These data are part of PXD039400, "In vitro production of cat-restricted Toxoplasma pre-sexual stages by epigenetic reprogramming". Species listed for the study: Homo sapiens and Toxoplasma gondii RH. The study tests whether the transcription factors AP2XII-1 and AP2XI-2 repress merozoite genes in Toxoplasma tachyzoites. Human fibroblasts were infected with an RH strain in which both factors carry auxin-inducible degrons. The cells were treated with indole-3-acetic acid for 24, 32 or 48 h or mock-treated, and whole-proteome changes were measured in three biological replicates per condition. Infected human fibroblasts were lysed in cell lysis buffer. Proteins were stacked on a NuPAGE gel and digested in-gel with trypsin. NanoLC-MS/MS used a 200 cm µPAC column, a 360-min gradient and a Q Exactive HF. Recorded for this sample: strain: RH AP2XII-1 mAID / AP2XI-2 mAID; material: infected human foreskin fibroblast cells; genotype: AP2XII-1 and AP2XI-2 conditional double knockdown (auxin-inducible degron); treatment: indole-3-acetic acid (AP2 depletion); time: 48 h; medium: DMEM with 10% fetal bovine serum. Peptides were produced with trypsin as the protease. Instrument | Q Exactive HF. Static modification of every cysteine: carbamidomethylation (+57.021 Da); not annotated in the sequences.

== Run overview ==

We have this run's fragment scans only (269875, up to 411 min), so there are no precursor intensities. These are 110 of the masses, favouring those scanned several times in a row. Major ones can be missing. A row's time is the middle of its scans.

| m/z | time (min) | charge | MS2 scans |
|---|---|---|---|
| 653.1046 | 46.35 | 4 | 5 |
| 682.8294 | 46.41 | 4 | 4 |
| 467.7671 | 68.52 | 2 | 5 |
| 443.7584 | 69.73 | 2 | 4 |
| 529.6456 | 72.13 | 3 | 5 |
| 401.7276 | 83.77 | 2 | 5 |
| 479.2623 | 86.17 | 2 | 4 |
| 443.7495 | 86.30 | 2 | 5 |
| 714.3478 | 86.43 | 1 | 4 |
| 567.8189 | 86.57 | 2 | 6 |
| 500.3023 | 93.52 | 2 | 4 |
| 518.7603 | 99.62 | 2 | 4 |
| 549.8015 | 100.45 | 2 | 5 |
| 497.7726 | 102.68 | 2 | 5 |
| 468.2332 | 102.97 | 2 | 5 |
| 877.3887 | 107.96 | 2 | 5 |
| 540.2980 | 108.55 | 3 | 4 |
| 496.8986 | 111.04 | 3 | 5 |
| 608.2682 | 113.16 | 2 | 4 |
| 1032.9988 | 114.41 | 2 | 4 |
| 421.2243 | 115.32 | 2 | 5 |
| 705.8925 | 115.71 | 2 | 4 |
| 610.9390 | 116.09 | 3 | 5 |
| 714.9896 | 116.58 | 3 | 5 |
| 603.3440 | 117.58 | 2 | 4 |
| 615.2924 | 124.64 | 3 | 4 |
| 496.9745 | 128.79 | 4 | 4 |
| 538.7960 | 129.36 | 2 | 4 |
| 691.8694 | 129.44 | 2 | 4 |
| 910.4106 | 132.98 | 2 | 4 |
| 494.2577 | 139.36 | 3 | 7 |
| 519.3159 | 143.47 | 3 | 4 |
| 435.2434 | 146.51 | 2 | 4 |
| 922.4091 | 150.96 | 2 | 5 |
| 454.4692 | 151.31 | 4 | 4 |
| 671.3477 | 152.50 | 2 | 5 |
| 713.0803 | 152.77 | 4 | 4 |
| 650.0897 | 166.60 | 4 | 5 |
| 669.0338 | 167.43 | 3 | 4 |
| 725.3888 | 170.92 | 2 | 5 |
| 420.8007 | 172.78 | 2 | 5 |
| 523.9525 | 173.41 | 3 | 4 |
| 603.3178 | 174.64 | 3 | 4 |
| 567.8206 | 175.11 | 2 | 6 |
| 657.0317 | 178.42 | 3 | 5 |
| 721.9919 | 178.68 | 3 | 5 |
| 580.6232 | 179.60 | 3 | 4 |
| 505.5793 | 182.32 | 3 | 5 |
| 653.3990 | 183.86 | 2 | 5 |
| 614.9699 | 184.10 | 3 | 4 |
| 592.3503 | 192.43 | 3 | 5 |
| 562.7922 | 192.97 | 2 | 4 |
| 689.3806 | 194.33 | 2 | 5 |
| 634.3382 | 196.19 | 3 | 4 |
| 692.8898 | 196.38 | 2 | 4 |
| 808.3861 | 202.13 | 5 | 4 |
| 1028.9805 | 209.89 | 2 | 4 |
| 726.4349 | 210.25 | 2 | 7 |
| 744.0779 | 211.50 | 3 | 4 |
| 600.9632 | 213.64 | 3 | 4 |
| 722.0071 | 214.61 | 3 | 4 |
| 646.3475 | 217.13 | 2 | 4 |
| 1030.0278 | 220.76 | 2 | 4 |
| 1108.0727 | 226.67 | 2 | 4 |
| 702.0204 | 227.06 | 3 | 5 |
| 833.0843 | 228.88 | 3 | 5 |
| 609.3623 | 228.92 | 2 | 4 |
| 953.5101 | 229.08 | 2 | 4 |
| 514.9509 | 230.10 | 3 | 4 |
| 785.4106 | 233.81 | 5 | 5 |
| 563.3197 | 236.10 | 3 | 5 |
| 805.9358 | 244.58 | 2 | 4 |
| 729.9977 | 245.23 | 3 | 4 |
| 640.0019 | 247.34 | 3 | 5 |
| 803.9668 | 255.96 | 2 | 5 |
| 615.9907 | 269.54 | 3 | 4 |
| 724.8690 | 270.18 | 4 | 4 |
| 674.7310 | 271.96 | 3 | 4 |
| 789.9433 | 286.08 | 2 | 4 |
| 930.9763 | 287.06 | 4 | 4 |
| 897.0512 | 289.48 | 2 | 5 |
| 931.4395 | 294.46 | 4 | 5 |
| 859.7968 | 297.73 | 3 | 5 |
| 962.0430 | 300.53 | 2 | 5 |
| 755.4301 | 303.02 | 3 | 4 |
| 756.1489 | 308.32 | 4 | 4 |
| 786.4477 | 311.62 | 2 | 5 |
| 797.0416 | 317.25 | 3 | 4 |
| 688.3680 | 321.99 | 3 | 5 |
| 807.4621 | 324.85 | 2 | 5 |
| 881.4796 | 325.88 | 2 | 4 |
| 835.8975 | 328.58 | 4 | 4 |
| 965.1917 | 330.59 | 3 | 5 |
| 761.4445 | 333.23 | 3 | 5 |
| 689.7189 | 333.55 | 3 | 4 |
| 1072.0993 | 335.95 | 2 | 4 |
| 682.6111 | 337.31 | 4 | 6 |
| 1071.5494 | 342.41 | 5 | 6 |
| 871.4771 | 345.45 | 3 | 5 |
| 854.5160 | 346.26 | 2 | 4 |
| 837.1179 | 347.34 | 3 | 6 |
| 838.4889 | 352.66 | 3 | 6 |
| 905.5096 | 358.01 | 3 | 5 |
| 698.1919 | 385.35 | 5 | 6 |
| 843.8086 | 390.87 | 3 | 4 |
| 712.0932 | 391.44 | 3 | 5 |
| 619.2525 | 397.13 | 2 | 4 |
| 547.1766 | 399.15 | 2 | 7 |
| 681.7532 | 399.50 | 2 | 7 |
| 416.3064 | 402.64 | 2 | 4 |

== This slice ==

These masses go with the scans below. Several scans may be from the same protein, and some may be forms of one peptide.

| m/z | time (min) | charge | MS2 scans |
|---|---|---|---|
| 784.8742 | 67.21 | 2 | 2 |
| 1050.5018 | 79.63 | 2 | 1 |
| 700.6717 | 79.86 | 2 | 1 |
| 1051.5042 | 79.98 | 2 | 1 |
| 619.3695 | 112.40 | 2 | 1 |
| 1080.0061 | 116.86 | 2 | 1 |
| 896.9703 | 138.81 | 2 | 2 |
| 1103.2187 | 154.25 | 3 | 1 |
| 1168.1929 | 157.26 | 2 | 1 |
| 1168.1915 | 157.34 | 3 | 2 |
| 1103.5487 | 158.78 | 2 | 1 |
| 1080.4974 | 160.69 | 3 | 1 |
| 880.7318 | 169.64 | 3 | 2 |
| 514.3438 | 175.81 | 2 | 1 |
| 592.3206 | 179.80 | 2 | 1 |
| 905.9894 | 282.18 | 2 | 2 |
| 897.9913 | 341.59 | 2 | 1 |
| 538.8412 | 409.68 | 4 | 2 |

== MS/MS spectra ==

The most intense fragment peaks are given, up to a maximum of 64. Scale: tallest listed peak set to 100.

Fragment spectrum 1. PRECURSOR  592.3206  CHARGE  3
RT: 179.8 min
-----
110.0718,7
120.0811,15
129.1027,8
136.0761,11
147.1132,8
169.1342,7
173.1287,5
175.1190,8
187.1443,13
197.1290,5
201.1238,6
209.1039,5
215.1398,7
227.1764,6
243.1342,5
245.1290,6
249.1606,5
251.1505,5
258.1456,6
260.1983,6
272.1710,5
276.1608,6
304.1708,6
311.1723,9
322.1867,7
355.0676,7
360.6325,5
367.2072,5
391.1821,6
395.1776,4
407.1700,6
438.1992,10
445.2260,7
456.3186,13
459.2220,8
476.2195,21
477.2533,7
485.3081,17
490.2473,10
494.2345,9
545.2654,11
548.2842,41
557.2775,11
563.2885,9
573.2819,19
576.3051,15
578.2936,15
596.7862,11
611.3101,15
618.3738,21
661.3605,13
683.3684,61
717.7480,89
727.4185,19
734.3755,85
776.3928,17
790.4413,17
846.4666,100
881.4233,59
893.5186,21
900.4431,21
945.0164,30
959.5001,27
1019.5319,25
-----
Best match: KLTIPPENFPFVDEK via the M+1 peak
Assignment confidence: confident, 99%
What each peak is: 734.3755 [y6]; 683.3684 [b12-H2O(2+)]; 881.4233 [y7]; 893.5186 [b8]; 120.0811 [imm F]; 456.3186 [b4]; 490.2473 [y4]; 438.1992 [int PPEN]; 459.2220 [int PFVD]; 129.1027 [y1-H2O]; 147.1132 [y1]; 258.1456 [y2-H2O]; 276.1608 [y2]; 391.1821 [y3]

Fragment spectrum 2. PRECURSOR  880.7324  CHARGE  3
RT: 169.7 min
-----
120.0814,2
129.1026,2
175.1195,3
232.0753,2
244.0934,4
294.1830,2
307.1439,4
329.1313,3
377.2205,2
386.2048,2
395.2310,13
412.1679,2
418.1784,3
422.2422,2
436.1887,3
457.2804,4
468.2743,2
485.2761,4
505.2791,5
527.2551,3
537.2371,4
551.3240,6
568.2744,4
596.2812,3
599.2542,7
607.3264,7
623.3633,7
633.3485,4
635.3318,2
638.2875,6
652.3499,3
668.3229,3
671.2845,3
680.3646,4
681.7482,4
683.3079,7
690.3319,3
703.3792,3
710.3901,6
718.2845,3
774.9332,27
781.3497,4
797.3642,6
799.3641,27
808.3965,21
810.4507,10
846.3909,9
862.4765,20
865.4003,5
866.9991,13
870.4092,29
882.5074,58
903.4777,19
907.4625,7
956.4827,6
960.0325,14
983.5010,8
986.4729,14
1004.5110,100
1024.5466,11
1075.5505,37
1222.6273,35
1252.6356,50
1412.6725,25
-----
Best match: CAPDNLQDNTVCPATIASLYECK
Assignment confidence: confident, 99%
What each peak is: 1252.6356 [y11]; 870.4092 [y7]; 799.3641 [y6]; 1412.6725 [y12]; 983.5010 [y8]; 683.3079 [int PDNLQD]; 599.2542 [y4]; 307.1439 [y2]; 568.2744 [int PDNLQ]; 781.3497 [y6-H2O]; 418.1784 [y3-H2O]; 329.1313 [b3]; 671.2845 [b6]; 436.1887 [y3]; 129.1026 [y1-H2O]; 232.0753 [b2]

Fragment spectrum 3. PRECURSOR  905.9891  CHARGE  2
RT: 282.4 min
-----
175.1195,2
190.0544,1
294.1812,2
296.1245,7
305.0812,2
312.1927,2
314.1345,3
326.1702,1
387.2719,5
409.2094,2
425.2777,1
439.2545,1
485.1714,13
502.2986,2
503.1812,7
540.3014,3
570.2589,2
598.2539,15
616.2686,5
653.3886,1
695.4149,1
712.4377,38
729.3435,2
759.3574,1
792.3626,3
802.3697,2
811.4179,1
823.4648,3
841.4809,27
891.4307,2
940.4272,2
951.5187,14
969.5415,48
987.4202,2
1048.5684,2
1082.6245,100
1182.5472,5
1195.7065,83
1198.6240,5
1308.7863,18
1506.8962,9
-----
Best match: (ac)-M(ox)DPTLLLQEPLDIVR
Assignment confidence: confident, 99%
What each peak is: 1082.6245 [y9]; 1195.7065 [y10]; 969.5415 [y8]; 712.4377 [y6]; 841.4809 [y7]; 1308.7863 [y11]; 598.2539 [b5-H2O]; 951.5187 [y8-H2O]; 485.1714 [b4-H2O]; 1506.8962 [y13]; 503.1812 [b4]; 296.1245 [int DPT-H2O]; 387.2719 [y3]; 616.2686 [b5]; 823.4648 [y7-H2O]; 314.1345 [int DPT]; 729.3435 [b6]; 305.0812 [b2]; 312.1927 [int PTL]; 294.1812 [int PTL-H2O]; 175.1195 [y1]; 502.2986 [y4]; 695.4149 [y6-NH3]; 190.0544 [b1]; 326.1702 [int PLD]; 439.2545 [int PLDI]; 425.2777 [int PTLL]

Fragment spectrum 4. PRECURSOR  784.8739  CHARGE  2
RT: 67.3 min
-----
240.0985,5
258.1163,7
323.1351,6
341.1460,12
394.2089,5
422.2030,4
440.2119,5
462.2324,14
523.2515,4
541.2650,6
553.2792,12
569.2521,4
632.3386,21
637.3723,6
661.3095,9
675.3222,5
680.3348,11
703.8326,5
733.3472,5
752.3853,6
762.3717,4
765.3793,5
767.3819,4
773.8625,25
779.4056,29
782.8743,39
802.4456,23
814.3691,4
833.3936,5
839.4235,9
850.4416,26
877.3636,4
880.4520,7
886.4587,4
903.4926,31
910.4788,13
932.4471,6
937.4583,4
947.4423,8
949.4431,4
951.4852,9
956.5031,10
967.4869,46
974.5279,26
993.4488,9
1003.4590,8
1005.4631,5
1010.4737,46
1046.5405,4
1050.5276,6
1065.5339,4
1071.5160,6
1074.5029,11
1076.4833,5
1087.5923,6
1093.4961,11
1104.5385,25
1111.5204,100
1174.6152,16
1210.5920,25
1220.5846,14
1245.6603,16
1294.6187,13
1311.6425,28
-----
Best match: EQTVTCAFGINSNK
Assignment confidence: confident, 99%
What each peak is: 1111.5204 [y10]; 1010.4737 [y9]; 779.4056 [y7]; 1311.6425 [y12]; 850.4416 [y8]; 1210.5920 [y11]; 632.3386 [y6]; 462.2324 [y4]; 1294.6187 [y12-NH3]; 341.1460 [b3-H2O]; 993.4488 [y9-NH3]; 541.2650 [b5-H2O]; 240.0985 [b2-H2O]; 440.2119 [b4-H2O]; 762.3717 [y7-NH3]

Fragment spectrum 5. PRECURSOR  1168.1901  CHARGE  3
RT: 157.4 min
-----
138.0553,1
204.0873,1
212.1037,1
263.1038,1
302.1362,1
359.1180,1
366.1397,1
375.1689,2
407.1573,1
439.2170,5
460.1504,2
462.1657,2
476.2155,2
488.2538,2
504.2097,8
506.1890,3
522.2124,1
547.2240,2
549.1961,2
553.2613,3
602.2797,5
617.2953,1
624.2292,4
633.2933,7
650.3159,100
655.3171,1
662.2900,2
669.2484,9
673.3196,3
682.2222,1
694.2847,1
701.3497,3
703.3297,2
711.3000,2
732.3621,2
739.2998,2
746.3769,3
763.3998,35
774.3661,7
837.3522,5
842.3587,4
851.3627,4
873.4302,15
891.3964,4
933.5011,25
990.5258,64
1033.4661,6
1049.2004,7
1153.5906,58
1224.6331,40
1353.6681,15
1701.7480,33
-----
Best match: FDENYCVTADKTDAAVSCTEAYGGILPNYEK via the M+1 peak
Assignment confidence: fairly confident, 90%
What each peak is: 650.3159 [y5]; 990.5258 [y9]; 1153.5906 [y10]; 1224.6331 [y11]; 763.3998 [y6]; 933.5011 [y8]; 1353.6681 [y12]; 669.2484 [b5]; 504.2097 [int PNYE]; 633.2933 [y5-NH3]; 439.2170 [y3]; 851.3627 [b15(2+)]; 842.3587 [b15-H2O(2+)]; 746.3769 [y6-NH3]; 553.2613 [y4]; 506.1890 [b4]; 375.1689 [int PNY]; 462.1657 [int CTEA]; 488.2538 [int LPNY]; 263.1038 [b2]; 407.1573 [int ENY]; 212.1037 [int PN]; 359.1180 [int DEN]; 302.1362 [int TEA]

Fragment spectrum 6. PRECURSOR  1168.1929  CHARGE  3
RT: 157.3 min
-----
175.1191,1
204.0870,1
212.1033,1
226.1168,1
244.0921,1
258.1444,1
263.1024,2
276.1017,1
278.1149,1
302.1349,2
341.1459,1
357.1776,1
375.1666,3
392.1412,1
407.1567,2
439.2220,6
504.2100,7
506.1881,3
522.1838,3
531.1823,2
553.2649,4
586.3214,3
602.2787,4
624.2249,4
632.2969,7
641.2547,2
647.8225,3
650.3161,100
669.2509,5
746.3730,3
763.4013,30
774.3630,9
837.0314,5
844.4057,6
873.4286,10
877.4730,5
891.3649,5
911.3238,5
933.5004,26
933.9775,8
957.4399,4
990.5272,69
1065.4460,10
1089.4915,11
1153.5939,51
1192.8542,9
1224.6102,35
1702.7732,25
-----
Best match: FDENYCVTADKTDAAVSCTEAYGGILPNYEK via the M+1 peak
Assignment confidence: fairly confident, 90%
What each peak is: 650.3161 [y5]; 990.5272 [y9]; 1153.5939 [y10]; 1224.6102 [y11]; 763.4013 [y6]; 933.5004 [y8]; 632.2969 [y5-H2O]; 504.2100 [int PNYE]; 439.2220 [y3]; 669.2509 [b5]; 911.3238 [b7-NH3]; 553.2649 [y4]; 506.1881 [b4]; 746.3730 [y6-NH3]; 522.1838 [int DENY]; 375.1666 [int PNY]; 641.2547 [a5]; 263.1024 [b2]; 407.1567 [int ENY]; 302.1349 [int TEA]; 212.1033 [int PN]; 392.1412 [b3]; 244.0921 [int EN]; 258.1444 [y2-H2O]; 357.1776 [int DAAV]; 278.1149 [int NY]

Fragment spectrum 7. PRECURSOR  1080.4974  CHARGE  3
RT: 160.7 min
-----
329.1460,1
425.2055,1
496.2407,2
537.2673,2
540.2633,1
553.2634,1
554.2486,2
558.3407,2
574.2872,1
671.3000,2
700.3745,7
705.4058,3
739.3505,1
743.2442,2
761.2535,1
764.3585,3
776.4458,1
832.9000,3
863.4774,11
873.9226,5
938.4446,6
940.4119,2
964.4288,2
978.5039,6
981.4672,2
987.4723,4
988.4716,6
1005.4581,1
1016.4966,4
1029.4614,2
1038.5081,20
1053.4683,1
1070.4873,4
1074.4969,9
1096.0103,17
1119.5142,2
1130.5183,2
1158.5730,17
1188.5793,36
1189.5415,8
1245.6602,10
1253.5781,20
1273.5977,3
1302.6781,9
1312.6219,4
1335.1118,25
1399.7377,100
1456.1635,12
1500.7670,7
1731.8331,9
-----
Best match: QAELEYEWDTVELQQEEQARPEYEAR
Assignment confidence: fairly confident, 90%
What each peak is: 1335.1118 [y21(2+)]; 1038.5081 [y17(2+)]; 1253.5781 [y20(2+)]; 1096.0103 [y18(2+)]; 1456.1635 [y23(2+)]; 1074.4969 [prec-H2O(3+)]; 938.4446 [y15(2+)]; 873.9226 [y14(2+)]; 764.3585 [y6]; 554.2486 [b5-NH3]; 553.2634 [b5-H2O]; 329.1460 [b3]; 425.2055 [b4-NH3]

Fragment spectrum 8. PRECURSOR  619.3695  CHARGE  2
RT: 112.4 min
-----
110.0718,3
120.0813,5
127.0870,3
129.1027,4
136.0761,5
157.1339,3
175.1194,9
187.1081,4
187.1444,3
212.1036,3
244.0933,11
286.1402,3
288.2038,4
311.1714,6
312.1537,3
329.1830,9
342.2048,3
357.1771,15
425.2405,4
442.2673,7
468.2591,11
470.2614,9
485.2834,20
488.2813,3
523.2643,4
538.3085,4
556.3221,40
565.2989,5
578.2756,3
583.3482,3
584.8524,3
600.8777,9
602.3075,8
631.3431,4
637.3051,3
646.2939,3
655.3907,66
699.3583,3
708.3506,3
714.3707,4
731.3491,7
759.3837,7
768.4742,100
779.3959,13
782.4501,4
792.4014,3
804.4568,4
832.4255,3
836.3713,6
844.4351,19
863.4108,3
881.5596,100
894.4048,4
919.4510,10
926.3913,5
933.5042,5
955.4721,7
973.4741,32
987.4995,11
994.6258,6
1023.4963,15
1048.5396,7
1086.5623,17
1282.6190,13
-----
Best match: GDAIILVAPVNR
Assignment confidence: confident, 99%
What each peak is: 881.5596 [y8]; 768.4742 [y7]; 655.3907 [y6]; 556.3221 [y5]; 485.2834 [y4]; 357.1771 [b4]; 244.0933 [b3]; 468.2591 [y4-NH3]; 175.1194 [y1]; 329.1830 [a4]; 470.2614 [b5]; 442.2673 [a5]; 311.1714 [int PVN]; 583.3482 [b6]

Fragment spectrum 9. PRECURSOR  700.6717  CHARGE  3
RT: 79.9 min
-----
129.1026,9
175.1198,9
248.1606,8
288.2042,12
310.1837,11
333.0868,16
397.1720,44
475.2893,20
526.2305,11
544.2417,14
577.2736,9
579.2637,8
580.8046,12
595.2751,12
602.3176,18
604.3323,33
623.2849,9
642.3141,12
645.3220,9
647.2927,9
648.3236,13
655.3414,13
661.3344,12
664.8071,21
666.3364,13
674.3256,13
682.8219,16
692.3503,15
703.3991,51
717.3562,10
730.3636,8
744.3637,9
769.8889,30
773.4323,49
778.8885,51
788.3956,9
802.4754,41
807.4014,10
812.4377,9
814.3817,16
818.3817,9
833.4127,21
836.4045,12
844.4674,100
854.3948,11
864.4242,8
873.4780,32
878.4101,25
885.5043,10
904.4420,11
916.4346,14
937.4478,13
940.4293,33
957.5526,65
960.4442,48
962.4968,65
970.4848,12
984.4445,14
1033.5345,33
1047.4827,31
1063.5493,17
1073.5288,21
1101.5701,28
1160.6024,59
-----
Best match: AQGGETPPSDPTCVVEGAVTK
Assignment confidence: confident, 99%
What each peak is: 962.4968 [y9]; 1160.6024 [y11]; 778.8885 [y15(2+)]; 703.3991 [y7]; 397.1720 [int PPSD]; 802.4754 [y8]; 604.3323 [y6]; 769.8889 [y15-H2O(2+)]; 475.2893 [y5]; 1063.5493 [y10]; 544.2417 [b6]; 595.2751 [int PPSDPT]; 580.8046 [y11(2+)]; 526.2305 [b6-H2O]; 129.1026 [y1-H2O]; 623.2849 [b7-H2O]; 730.3636 [y14(2+)]; 248.1606 [y2]

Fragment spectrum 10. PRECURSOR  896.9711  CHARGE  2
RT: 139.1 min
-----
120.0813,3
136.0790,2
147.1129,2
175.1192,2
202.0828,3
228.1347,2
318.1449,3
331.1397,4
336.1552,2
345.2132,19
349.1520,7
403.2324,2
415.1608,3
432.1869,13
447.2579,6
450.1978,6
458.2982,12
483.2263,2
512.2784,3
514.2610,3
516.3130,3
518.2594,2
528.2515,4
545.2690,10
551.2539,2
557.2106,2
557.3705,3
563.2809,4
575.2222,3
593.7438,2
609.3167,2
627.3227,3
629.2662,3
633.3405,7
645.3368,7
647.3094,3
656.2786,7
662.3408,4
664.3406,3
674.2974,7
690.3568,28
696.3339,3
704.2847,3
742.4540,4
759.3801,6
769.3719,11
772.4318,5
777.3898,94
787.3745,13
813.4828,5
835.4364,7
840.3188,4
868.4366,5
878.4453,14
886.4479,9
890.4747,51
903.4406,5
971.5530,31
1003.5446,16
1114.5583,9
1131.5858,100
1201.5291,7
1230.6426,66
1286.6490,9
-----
Best match: NSFTLVCGTAGQVLPTK
Assignment confidence: confident, 99%
What each peak is: 1131.5858 [y11]; 1230.6426 [y12]; 971.5530 [y10]; 345.2132 [y3]; 432.1869 [b4-H2O]; 458.2982 [y4]; 545.2690 [b5-H2O]; 1114.5583 [y11-NH3]; 349.1520 [b3]; 450.1978 [b4]; 813.4828 [y8]; 331.1397 [b3-H2O]; 742.4540 [y7]; 563.2809 [b5]; 557.3705 [y5]; 120.0813 [imm F]; 318.1449 [int SFT-H2O]; 202.0828 [b2]; 336.1552 [int SFT]; 228.1347 [int QV]; 147.1129 [y1]

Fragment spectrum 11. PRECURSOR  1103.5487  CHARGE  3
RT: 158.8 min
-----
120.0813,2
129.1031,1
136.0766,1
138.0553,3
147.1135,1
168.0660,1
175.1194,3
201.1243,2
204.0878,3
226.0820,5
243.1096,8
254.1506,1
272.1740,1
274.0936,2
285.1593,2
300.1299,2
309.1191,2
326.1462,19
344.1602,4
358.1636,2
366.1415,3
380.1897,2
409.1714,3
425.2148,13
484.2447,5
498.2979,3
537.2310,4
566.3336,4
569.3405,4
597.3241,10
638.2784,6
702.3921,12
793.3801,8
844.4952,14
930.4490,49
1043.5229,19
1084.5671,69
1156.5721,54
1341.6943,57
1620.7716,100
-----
Best match: NQTVQNPDVTAIVSEQQN(deam)GLQISCNATHLK
Assignment confidence: tentative, 50%
Alternatives: NQTVQN(deam)PDVTAIVSEQQNGLQISCNATHLK (doubtful, 15%); NQTVQNPDVTAIVSEQQNGLQISCNATHLK via the M+1 peak (doubtful, 15%); NQTVQ(deam)NPDVTAIVSEQQNGLQISCNATHLK (doubtful, 5%)
The extra dalton could be deamidation or an isotope peak.
What each peak is, assuming the first: 1341.6943 [y12]; 930.4490 [y8]; 326.1462 [b3-H2O]; 1043.5229 [y9]; 425.2148 [b4-H2O]; 597.3241 [int PDVTAI]; 243.1096 [b2]; 484.2447 [int PDVTA]; 226.0820 [b2-NH3]; 569.3405 [y5]; 344.1602 [b3]; 498.2979 [y4]; 129.1031 [y1-H2O]; 147.1135 [y1]

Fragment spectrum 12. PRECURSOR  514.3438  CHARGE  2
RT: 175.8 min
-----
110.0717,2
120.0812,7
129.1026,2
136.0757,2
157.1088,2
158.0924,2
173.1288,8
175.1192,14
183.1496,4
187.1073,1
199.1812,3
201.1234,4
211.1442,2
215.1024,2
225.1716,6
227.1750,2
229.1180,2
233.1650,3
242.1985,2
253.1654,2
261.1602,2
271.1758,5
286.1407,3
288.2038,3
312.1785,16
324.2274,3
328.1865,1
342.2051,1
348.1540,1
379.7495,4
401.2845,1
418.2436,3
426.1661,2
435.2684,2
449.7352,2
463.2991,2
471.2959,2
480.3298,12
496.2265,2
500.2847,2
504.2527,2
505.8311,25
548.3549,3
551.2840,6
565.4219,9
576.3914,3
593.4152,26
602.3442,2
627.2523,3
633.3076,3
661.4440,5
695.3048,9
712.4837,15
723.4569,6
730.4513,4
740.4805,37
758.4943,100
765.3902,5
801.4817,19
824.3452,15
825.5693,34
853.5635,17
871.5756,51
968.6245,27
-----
Best match: RLPLIFLR
Assignment confidence: confident, 99%
What each peak is: 758.4943 [y6]; 871.5756 [y7]; 740.4805 [b6]; 825.5693 [a7]; 593.4152 [b5]; 505.8311 [prec-NH3(2+)]; 853.5635 [b7]; 712.4837 [a6]; 175.1192 [y1]; 480.3298 [b4]; 565.4219 [a5]; 120.0812 [imm F]; 723.4569 [b6-NH3]; 271.1758 [y2-NH3]; 661.4440 [y5]; 379.7495 [y6(2+)]; 183.1496 [int LP-CO]; 418.2436 [y3-NH3]; 548.3549 [y4]; 576.3914 [b5-NH3]; 288.2038 [y2]; 324.2274 [int LPL]; 199.1812 [int LI-CO]; 233.1650 [int IF-CO]; 261.1602 [int IF]; 253.1654 [b2-NH3]; 242.1985 [a2]; 211.1442 [int LP]; 227.1750 [int LI]; 157.1088 [y1-H2O]; 158.0924 [y1-NH3]; 435.2684 [y3]; 471.2959 [int PLIF]; 463.2991 [b4-NH3]

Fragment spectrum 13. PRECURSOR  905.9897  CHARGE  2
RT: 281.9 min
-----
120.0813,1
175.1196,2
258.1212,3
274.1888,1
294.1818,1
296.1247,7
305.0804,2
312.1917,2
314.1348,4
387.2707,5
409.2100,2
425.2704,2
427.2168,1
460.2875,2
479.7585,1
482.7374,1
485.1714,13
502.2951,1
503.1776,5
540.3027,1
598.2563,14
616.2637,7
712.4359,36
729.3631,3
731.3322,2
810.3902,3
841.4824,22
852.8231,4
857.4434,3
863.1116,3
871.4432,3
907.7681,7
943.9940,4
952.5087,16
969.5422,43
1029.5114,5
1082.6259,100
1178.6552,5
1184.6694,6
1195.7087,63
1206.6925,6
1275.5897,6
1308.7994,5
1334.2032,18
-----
Same precursor as scan 3. Shared peaks include that scan's y3, y4, y6, y7, y8, y9, y10 and y11.
Best match: (ac)-M(ox)DPTLLLQEPLDIVR
Assignment confidence: confident, 99%
What each peak is: 1082.6259 [y9]; 1195.7087 [y10]; 969.5422 [y8]; 712.4359 [y6]; 841.4824 [y7]; 952.5087 [y8-NH3]; 598.2563 [b5-H2O]; 485.1714 [b4-H2O]; 616.2637 [b5]; 296.1247 [int DPT-H2O]; 387.2707 [y3]; 1308.7994 [y11]; 503.1776 [b4]; 314.1348 [int DPT]; 729.3631 [b6]; 175.1196 [y1]; 305.0804 [b2]; 312.1917 [int PTL]; 502.2951 [y4]; 427.2168 [int DPTL]; 274.1888 [y2]; 294.1818 [int PTL-H2O]

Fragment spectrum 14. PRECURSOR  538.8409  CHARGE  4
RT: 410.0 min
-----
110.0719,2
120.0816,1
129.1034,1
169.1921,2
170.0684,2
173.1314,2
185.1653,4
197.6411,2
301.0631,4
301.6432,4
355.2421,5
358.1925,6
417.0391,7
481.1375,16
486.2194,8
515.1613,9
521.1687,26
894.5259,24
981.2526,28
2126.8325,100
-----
Best match: unidentified

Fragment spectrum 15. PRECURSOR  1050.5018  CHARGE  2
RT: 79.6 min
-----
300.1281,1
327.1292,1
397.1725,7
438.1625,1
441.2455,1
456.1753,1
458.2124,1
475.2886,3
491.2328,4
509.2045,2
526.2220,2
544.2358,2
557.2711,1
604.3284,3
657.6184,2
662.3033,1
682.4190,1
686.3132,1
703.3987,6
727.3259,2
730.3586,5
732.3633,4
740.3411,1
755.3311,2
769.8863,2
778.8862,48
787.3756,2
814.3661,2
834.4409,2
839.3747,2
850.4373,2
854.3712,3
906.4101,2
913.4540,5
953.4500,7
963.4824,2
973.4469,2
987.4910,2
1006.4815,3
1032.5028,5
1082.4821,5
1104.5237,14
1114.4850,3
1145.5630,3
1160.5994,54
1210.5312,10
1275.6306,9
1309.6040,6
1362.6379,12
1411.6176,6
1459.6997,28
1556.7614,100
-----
Same neutral mass as scan 9, at another charge and at about the same time. Recurring here: scan 9's b6, y5, y6, y7, y11, y14(2+) and y15(2+).
Best match: AQGGETPPSDPTCVVEGAVTK
Assignment confidence: fairly confident, 90%
What each peak is: 1556.7614 [y15]; 1160.5994 [y11]; 778.8862 [y15(2+)]; 1459.6997 [y14]; 1275.6306 [y12]; 397.1725 [int PPSD]; 703.3987 [y7]; 730.3586 [y14(2+)]; 475.2886 [y5]; 604.3284 [y6]; 526.2220 [b6-H2O]; 544.2358 [b6]; 769.8863 [y15-H2O(2+)]; 686.3132 [int PTCVVE]; 557.2711 [int PTCVV]

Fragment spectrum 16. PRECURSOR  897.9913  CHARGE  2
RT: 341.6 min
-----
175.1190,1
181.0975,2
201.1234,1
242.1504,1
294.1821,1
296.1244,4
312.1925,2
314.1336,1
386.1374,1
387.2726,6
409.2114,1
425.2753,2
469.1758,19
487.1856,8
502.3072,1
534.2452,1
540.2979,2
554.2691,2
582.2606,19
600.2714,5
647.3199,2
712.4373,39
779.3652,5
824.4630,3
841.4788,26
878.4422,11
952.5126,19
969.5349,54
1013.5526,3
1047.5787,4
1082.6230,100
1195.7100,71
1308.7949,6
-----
Compared with scan 3, the neutral mass is about 16.00 Da lighter. The peaks in common include scan 3's y3, y4, y6, y7, y8, y9, y10 and y11. Moved by the same mass: scan 3's b4 to 487.1856, b5 to 600.2714.
Best match: (ac)-MDPTLLLQEPLDIVR
Assignment confidence: confident, 99%
What each peak is: 1082.6230 [y9]; 1195.7100 [y10]; 969.5349 [y8]; 712.4373 [y6]; 841.4788 [y7]; 952.5126 [y8-NH3]; 469.1758 [b4-H2O]; 582.2606 [b5-H2O]; 487.1856 [b4]; 1308.7949 [y11]; 387.2726 [y3]; 600.2714 [b5]; 296.1244 [int DPT-H2O]; 824.4630 [y7-NH3]; 312.1925 [int PTL]; 425.2753 [int PTLL]; 294.1821 [int PTL-H2O]; 386.1374 [b3]; 502.3072 [y4]; 175.1190 [y1]; 314.1336 [int DPT]; 242.1504 [int LQ]

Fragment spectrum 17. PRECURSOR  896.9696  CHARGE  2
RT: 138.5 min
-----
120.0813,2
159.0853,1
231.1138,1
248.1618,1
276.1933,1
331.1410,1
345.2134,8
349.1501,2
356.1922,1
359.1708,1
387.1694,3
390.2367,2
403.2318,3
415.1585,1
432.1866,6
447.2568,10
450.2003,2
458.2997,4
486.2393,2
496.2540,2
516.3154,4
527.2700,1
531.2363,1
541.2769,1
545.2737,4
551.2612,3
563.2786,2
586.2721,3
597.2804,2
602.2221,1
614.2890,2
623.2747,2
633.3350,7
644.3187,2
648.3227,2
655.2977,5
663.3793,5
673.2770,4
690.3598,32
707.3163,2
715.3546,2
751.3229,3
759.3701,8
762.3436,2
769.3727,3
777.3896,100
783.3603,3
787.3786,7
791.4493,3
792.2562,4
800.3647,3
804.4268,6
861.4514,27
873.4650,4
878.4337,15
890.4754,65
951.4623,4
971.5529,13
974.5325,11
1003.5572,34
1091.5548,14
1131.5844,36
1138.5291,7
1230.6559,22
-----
The same precursor as scan 10. Recurring here: scan 10's b3, b4, b5, y3, y4, y10, y11 and y12.
Best match: NSFTLVCGTAGQVLPTK
Assignment confidence: confident, 99%
What each peak is: 1131.5844 [y11]; 1230.6559 [y12]; 971.5529 [y10]; 345.2134 [y3]; 432.1866 [b4-H2O]; 458.2997 [y4]; 545.2737 [b5-H2O]; 349.1501 [b3]; 563.2786 [b5]; 450.2003 [b4]; 120.0813 [imm F]; 331.1410 [b3-H2O]; 248.1618 [y2]

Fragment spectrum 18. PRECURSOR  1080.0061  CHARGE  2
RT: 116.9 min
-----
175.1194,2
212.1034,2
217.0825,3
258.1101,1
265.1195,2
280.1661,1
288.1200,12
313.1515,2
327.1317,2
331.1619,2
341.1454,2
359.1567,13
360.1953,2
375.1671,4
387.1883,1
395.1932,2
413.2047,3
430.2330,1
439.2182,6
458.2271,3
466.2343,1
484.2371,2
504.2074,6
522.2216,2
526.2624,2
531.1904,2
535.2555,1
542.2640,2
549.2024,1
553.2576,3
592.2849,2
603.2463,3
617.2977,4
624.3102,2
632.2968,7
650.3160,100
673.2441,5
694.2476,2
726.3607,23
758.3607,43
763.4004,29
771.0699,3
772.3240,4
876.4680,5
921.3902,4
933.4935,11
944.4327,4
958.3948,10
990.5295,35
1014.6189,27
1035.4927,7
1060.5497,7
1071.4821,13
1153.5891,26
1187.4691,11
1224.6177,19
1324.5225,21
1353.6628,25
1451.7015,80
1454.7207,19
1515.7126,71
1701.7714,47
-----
Best match: TDAAVSCTEAYGGILPNYEK
Assignment confidence: confident, 99%
What each peak is: 650.3160 [y5]; 1701.7714 [y15]; 990.5295 [y9]; 763.4004 [y6]; 1153.5891 [y10]; 1353.6628 [y12]; 1454.7207 [y13]; 1224.6177 [y11]; 359.1567 [b4]; 1071.4821 [prec-NH3(2+)]; 288.1200 [b3]; 933.4935 [y8]; 632.2968 [y5-H2O]; 439.2182 [y3]; 504.2074 [int PNYE]; 876.4680 [y7]; 375.1671 [int PNY]; 458.2271 [b5]; 553.2576 [y4]; 217.0825 [b2]; 341.1454 [b4-H2O]; 212.1034 [int PN]; 331.1619 [a4]; 535.2555 [y4-H2O]; 258.1101 [int DAA]; 430.2330 [a5]

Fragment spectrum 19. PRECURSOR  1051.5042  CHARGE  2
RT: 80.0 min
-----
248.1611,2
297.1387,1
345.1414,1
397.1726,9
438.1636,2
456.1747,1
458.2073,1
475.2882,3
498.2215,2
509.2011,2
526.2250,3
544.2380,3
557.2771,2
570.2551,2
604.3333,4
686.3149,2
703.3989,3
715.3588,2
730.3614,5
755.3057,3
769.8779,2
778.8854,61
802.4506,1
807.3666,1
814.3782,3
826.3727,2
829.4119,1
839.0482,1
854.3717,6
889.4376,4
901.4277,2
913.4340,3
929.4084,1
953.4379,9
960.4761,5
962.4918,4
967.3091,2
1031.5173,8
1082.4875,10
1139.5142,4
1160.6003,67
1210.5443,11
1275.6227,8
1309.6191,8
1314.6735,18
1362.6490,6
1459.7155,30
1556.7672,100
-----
Best match: AQGGETPPSDPTCVVEGAVTK via the M+2 peak
Assignment confidence: confident, 99%
What each peak is: 1556.7672 [y15]; 1160.6003 [y11]; 778.8854 [y15(2+)]; 1459.7155 [y14]; 397.1726 [int PPSD]; 1275.6227 [y12]; 1362.6490 [y13]; 730.3614 [y14(2+)]; 604.3333 [y6]; 962.4918 [y9]; 475.2882 [y5]; 703.3989 [y7]; 526.2250 [b6-H2O]; 544.2380 [b6]; 913.4340 [y18-H2O(2+)]; 769.8779 [y15-H2O(2+)]; 557.2771 [int PTCVV]; 686.3149 [int PTCVVE]; 498.2215 [int PSDPT]; 248.1611 [y2]; 345.1414 [int GGET]; 458.2073 [int PTCV]; 807.3666 [b9-H2O]; 829.4119 [y16(2+)]

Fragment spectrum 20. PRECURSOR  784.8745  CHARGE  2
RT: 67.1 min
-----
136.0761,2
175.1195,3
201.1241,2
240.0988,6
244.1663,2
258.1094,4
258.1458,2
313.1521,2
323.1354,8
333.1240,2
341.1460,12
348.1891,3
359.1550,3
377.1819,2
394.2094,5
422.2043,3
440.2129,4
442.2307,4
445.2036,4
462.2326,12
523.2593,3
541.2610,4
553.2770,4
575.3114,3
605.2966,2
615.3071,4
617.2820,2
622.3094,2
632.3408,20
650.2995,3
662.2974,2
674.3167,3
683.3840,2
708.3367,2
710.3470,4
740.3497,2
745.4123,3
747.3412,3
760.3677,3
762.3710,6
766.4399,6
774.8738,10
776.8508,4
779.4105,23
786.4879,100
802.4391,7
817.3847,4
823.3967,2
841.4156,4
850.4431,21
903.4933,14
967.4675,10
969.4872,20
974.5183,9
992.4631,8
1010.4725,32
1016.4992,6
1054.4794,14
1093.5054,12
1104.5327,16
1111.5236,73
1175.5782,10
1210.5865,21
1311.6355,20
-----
Same precursor as scan 4 and at about the same time. Shared peaks include that scan's y4, y6, y7, y8, y9, y10, y11 and y12.
Best match: EQTVTCAFGINSNK
Assignment confidence: confident, 99%
What each peak is: 1111.5236 [y10]; 1010.4725 [y9]; 779.4105 [y7]; 850.4431 [y8]; 1210.5865 [y11]; 632.3408 [y6]; 1311.6355 [y12]; 462.2326 [y4]; 341.1460 [b3-H2O]; 1093.5054 [y10-H2O]; 992.4631 [y9-H2O]; 240.0988 [b2-H2O]; 762.3710 [y7-NH3]; 541.2610 [b5-H2O]; 440.2129 [b4-H2O]; 615.3071 [y6-NH3]; 445.2036 [y4-NH3]; 258.1094 [b2]; 575.3114 [y5]; 348.1891 [y3]; 359.1550 [b3]; 333.1240 [int TCA]; 201.1241 [int TV]

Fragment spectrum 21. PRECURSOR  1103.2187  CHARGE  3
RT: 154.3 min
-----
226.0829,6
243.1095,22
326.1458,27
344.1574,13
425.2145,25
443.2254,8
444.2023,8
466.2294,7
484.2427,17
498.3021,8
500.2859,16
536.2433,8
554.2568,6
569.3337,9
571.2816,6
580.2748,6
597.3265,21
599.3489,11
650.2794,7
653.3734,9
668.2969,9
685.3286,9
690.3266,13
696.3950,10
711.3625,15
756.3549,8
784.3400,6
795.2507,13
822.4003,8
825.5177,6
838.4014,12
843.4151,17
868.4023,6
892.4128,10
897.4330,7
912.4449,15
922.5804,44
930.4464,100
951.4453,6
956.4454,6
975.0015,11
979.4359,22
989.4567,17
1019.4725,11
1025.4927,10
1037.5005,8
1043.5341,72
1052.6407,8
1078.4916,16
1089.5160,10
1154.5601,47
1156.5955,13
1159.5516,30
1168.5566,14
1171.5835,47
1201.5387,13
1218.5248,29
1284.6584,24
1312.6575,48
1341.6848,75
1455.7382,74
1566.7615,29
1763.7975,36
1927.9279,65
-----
Best match: NQTVQNPDVTAIVSEQQNGLQISCNATHLK
Assignment confidence: confident, 99%
What each peak is: 930.4464 [y8]; 1341.6848 [y12]; 1455.7382 [y13]; 1043.5341 [y9]; 1927.9279 [y17]; 1171.5835 [y10]; 1154.5601 [y10-NH3]; 1566.7615 [y14-NH3]; 326.1458 [b3-H2O]; 425.2145 [b4-H2O]; 1284.6584 [y11]; 243.1095 [b2]; 979.4359 [b9-NH3]; 597.3265 [int PDVTAI]; 484.2427 [int PDVTA]; 843.4151 [y7]; 912.4449 [y8-H2O]; 1168.5566 [b11]; 344.1574 [b3]; 1156.5955 [y21(2+)]; 685.3286 [b6]; 569.3337 [y5]; 668.2969 [b6-NH3]; 498.3021 [y4]; 443.2254 [b4]; 226.0829 [b2-NH3]; 571.2816 [b5]; 554.2568 [b5-NH3]

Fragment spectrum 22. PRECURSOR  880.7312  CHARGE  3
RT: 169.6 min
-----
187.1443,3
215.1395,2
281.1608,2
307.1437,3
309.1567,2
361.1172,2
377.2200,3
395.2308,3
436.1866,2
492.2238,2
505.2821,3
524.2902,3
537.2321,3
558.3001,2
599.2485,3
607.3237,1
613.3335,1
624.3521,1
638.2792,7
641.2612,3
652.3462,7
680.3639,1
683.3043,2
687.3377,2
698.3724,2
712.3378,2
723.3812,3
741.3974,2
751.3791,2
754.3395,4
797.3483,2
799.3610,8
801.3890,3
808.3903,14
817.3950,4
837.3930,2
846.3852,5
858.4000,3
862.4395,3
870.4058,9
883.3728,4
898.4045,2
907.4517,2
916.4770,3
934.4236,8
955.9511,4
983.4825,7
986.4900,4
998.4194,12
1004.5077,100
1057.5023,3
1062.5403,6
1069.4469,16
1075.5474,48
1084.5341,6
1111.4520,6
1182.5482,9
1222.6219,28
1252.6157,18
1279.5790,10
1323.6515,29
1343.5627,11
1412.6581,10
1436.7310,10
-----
The same precursor as scan 2 and at about the same time. Recurring here: that scan's y2, y3, y4, y6, y7, y8, y11 and y12.
Best match: CAPDNLQDNTVCPATIASLYECK
Assignment confidence: fairly confident, 90%
What each peak is: 1252.6157 [y11]; 1412.6581 [y12]; 870.4058 [y7]; 799.3610 [y6]; 983.4825 [y8]; 1084.5341 [y9]; 1111.4520 [b10-H2O]; 599.2485 [y4]; 307.1437 [y2]; 712.3378 [y5]; 436.1866 [y3]

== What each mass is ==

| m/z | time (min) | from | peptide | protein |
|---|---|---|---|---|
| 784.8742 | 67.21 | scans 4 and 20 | EQTVTCAFGINSNK | SAG-related sequence SRS30C (A0A7J6K4V4) |
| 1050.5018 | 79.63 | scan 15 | AQGGETPPSDPTCVVEGAVTK | SAG-related sequence SRS30C (A0A7J6K4V4) |
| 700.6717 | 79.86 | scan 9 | AQGGETPPSDPTCVVEGAVTK | SAG-related sequence SRS30C (A0A7J6K4V4) |
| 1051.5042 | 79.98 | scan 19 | AQGGETPPSDPTCVVEGAVTK via the M+2 peak | SAG-related sequence SRS30C (A0A7J6K4V4) |
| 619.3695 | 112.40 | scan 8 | GDAIILVAPVNR | LSM3, U6 small nuclear RNA associated isoform 2 family protein (B9Q354) |
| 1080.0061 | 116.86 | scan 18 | TDAAVSCTEAYGGILPNYEK | SAG-related sequence SRS30C (A0A7J6K4V4) |
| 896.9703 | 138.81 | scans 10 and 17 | NSFTLVCGTAGQVLPTK | SAG-related sequence SRS30C (A0A7J6K4V4) |
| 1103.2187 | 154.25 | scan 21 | NQTVQNPDVTAIVSEQQNGLQISCNATHLK | SAG-related sequence SRS30C (A0A7J6K4V4) |
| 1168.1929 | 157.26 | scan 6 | FDENYCVTADKTDAAVSCTEAYGGILPNYEK via the M+1 peak | SAG-related sequence SRS30C (A0A7J6K4V4) |
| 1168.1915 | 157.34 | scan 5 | FDENYCVTADKTDAAVSCTEAYGGILPNYEK via the M+1 peak | SAG-related sequence SRS30C (A0A7J6K4V4) |
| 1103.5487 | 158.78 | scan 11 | NQTVQNPDVTAIVSEQQN(deam)GLQISCNATHLK (uncertain) | SAG-related sequence SRS30C (A0A7J6K4V4) |
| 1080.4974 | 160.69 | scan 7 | QAELEYEWDTVELQQEEQARPEYEAR | ANO6 |
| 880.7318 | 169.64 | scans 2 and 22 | CAPDNLQDNTVCPATIASLYECK | SAG-related sequence SRS30C (A0A7J6K4V4) |
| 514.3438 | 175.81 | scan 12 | RLPLIFLR | LSM3, U6 small nuclear RNA associated isoform 2 family protein (B9Q354) |
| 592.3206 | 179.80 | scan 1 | KLTIPPENFPFVDEK via the M+1 peak | SAG-related sequence SRS30C (A0A7J6K4V4) |
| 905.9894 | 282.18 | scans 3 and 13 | (ac)-M(ox)DPTLLLQEPLDIVR | LSM3, U6 small nuclear RNA associated isoform 2 family protein (B9Q354) |
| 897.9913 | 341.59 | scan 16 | (ac)-MDPTLLLQEPLDIVR | LSM3, U6 small nuclear RNA associated isoform 2 family protein (B9Q354) |
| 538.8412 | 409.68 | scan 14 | unlabelled | - |

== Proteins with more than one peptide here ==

- Scans 1, 2, 4, 5, 6, 9, 10, 11, 15, 17, 18, 19, 20, 21 and 22: 8 peptides of SAG-related sequence SRS30C (TGRH88_078800, A0A7J6K4V4, Toxoplasma gondii). These scans cover residues 55-75, 80-132, 169-183, 212-225 and 237-284 of its 374 residues.
- Scans 3, 8, 12, 13 and 16: 3 peptides of LSM3, U6 small nuclear RNA associated isoform 2 family protein (BN1205_105290, B9Q354, Toxoplasma gondii). These scans cover residues 1-15 and 74-93 of its 96 residues.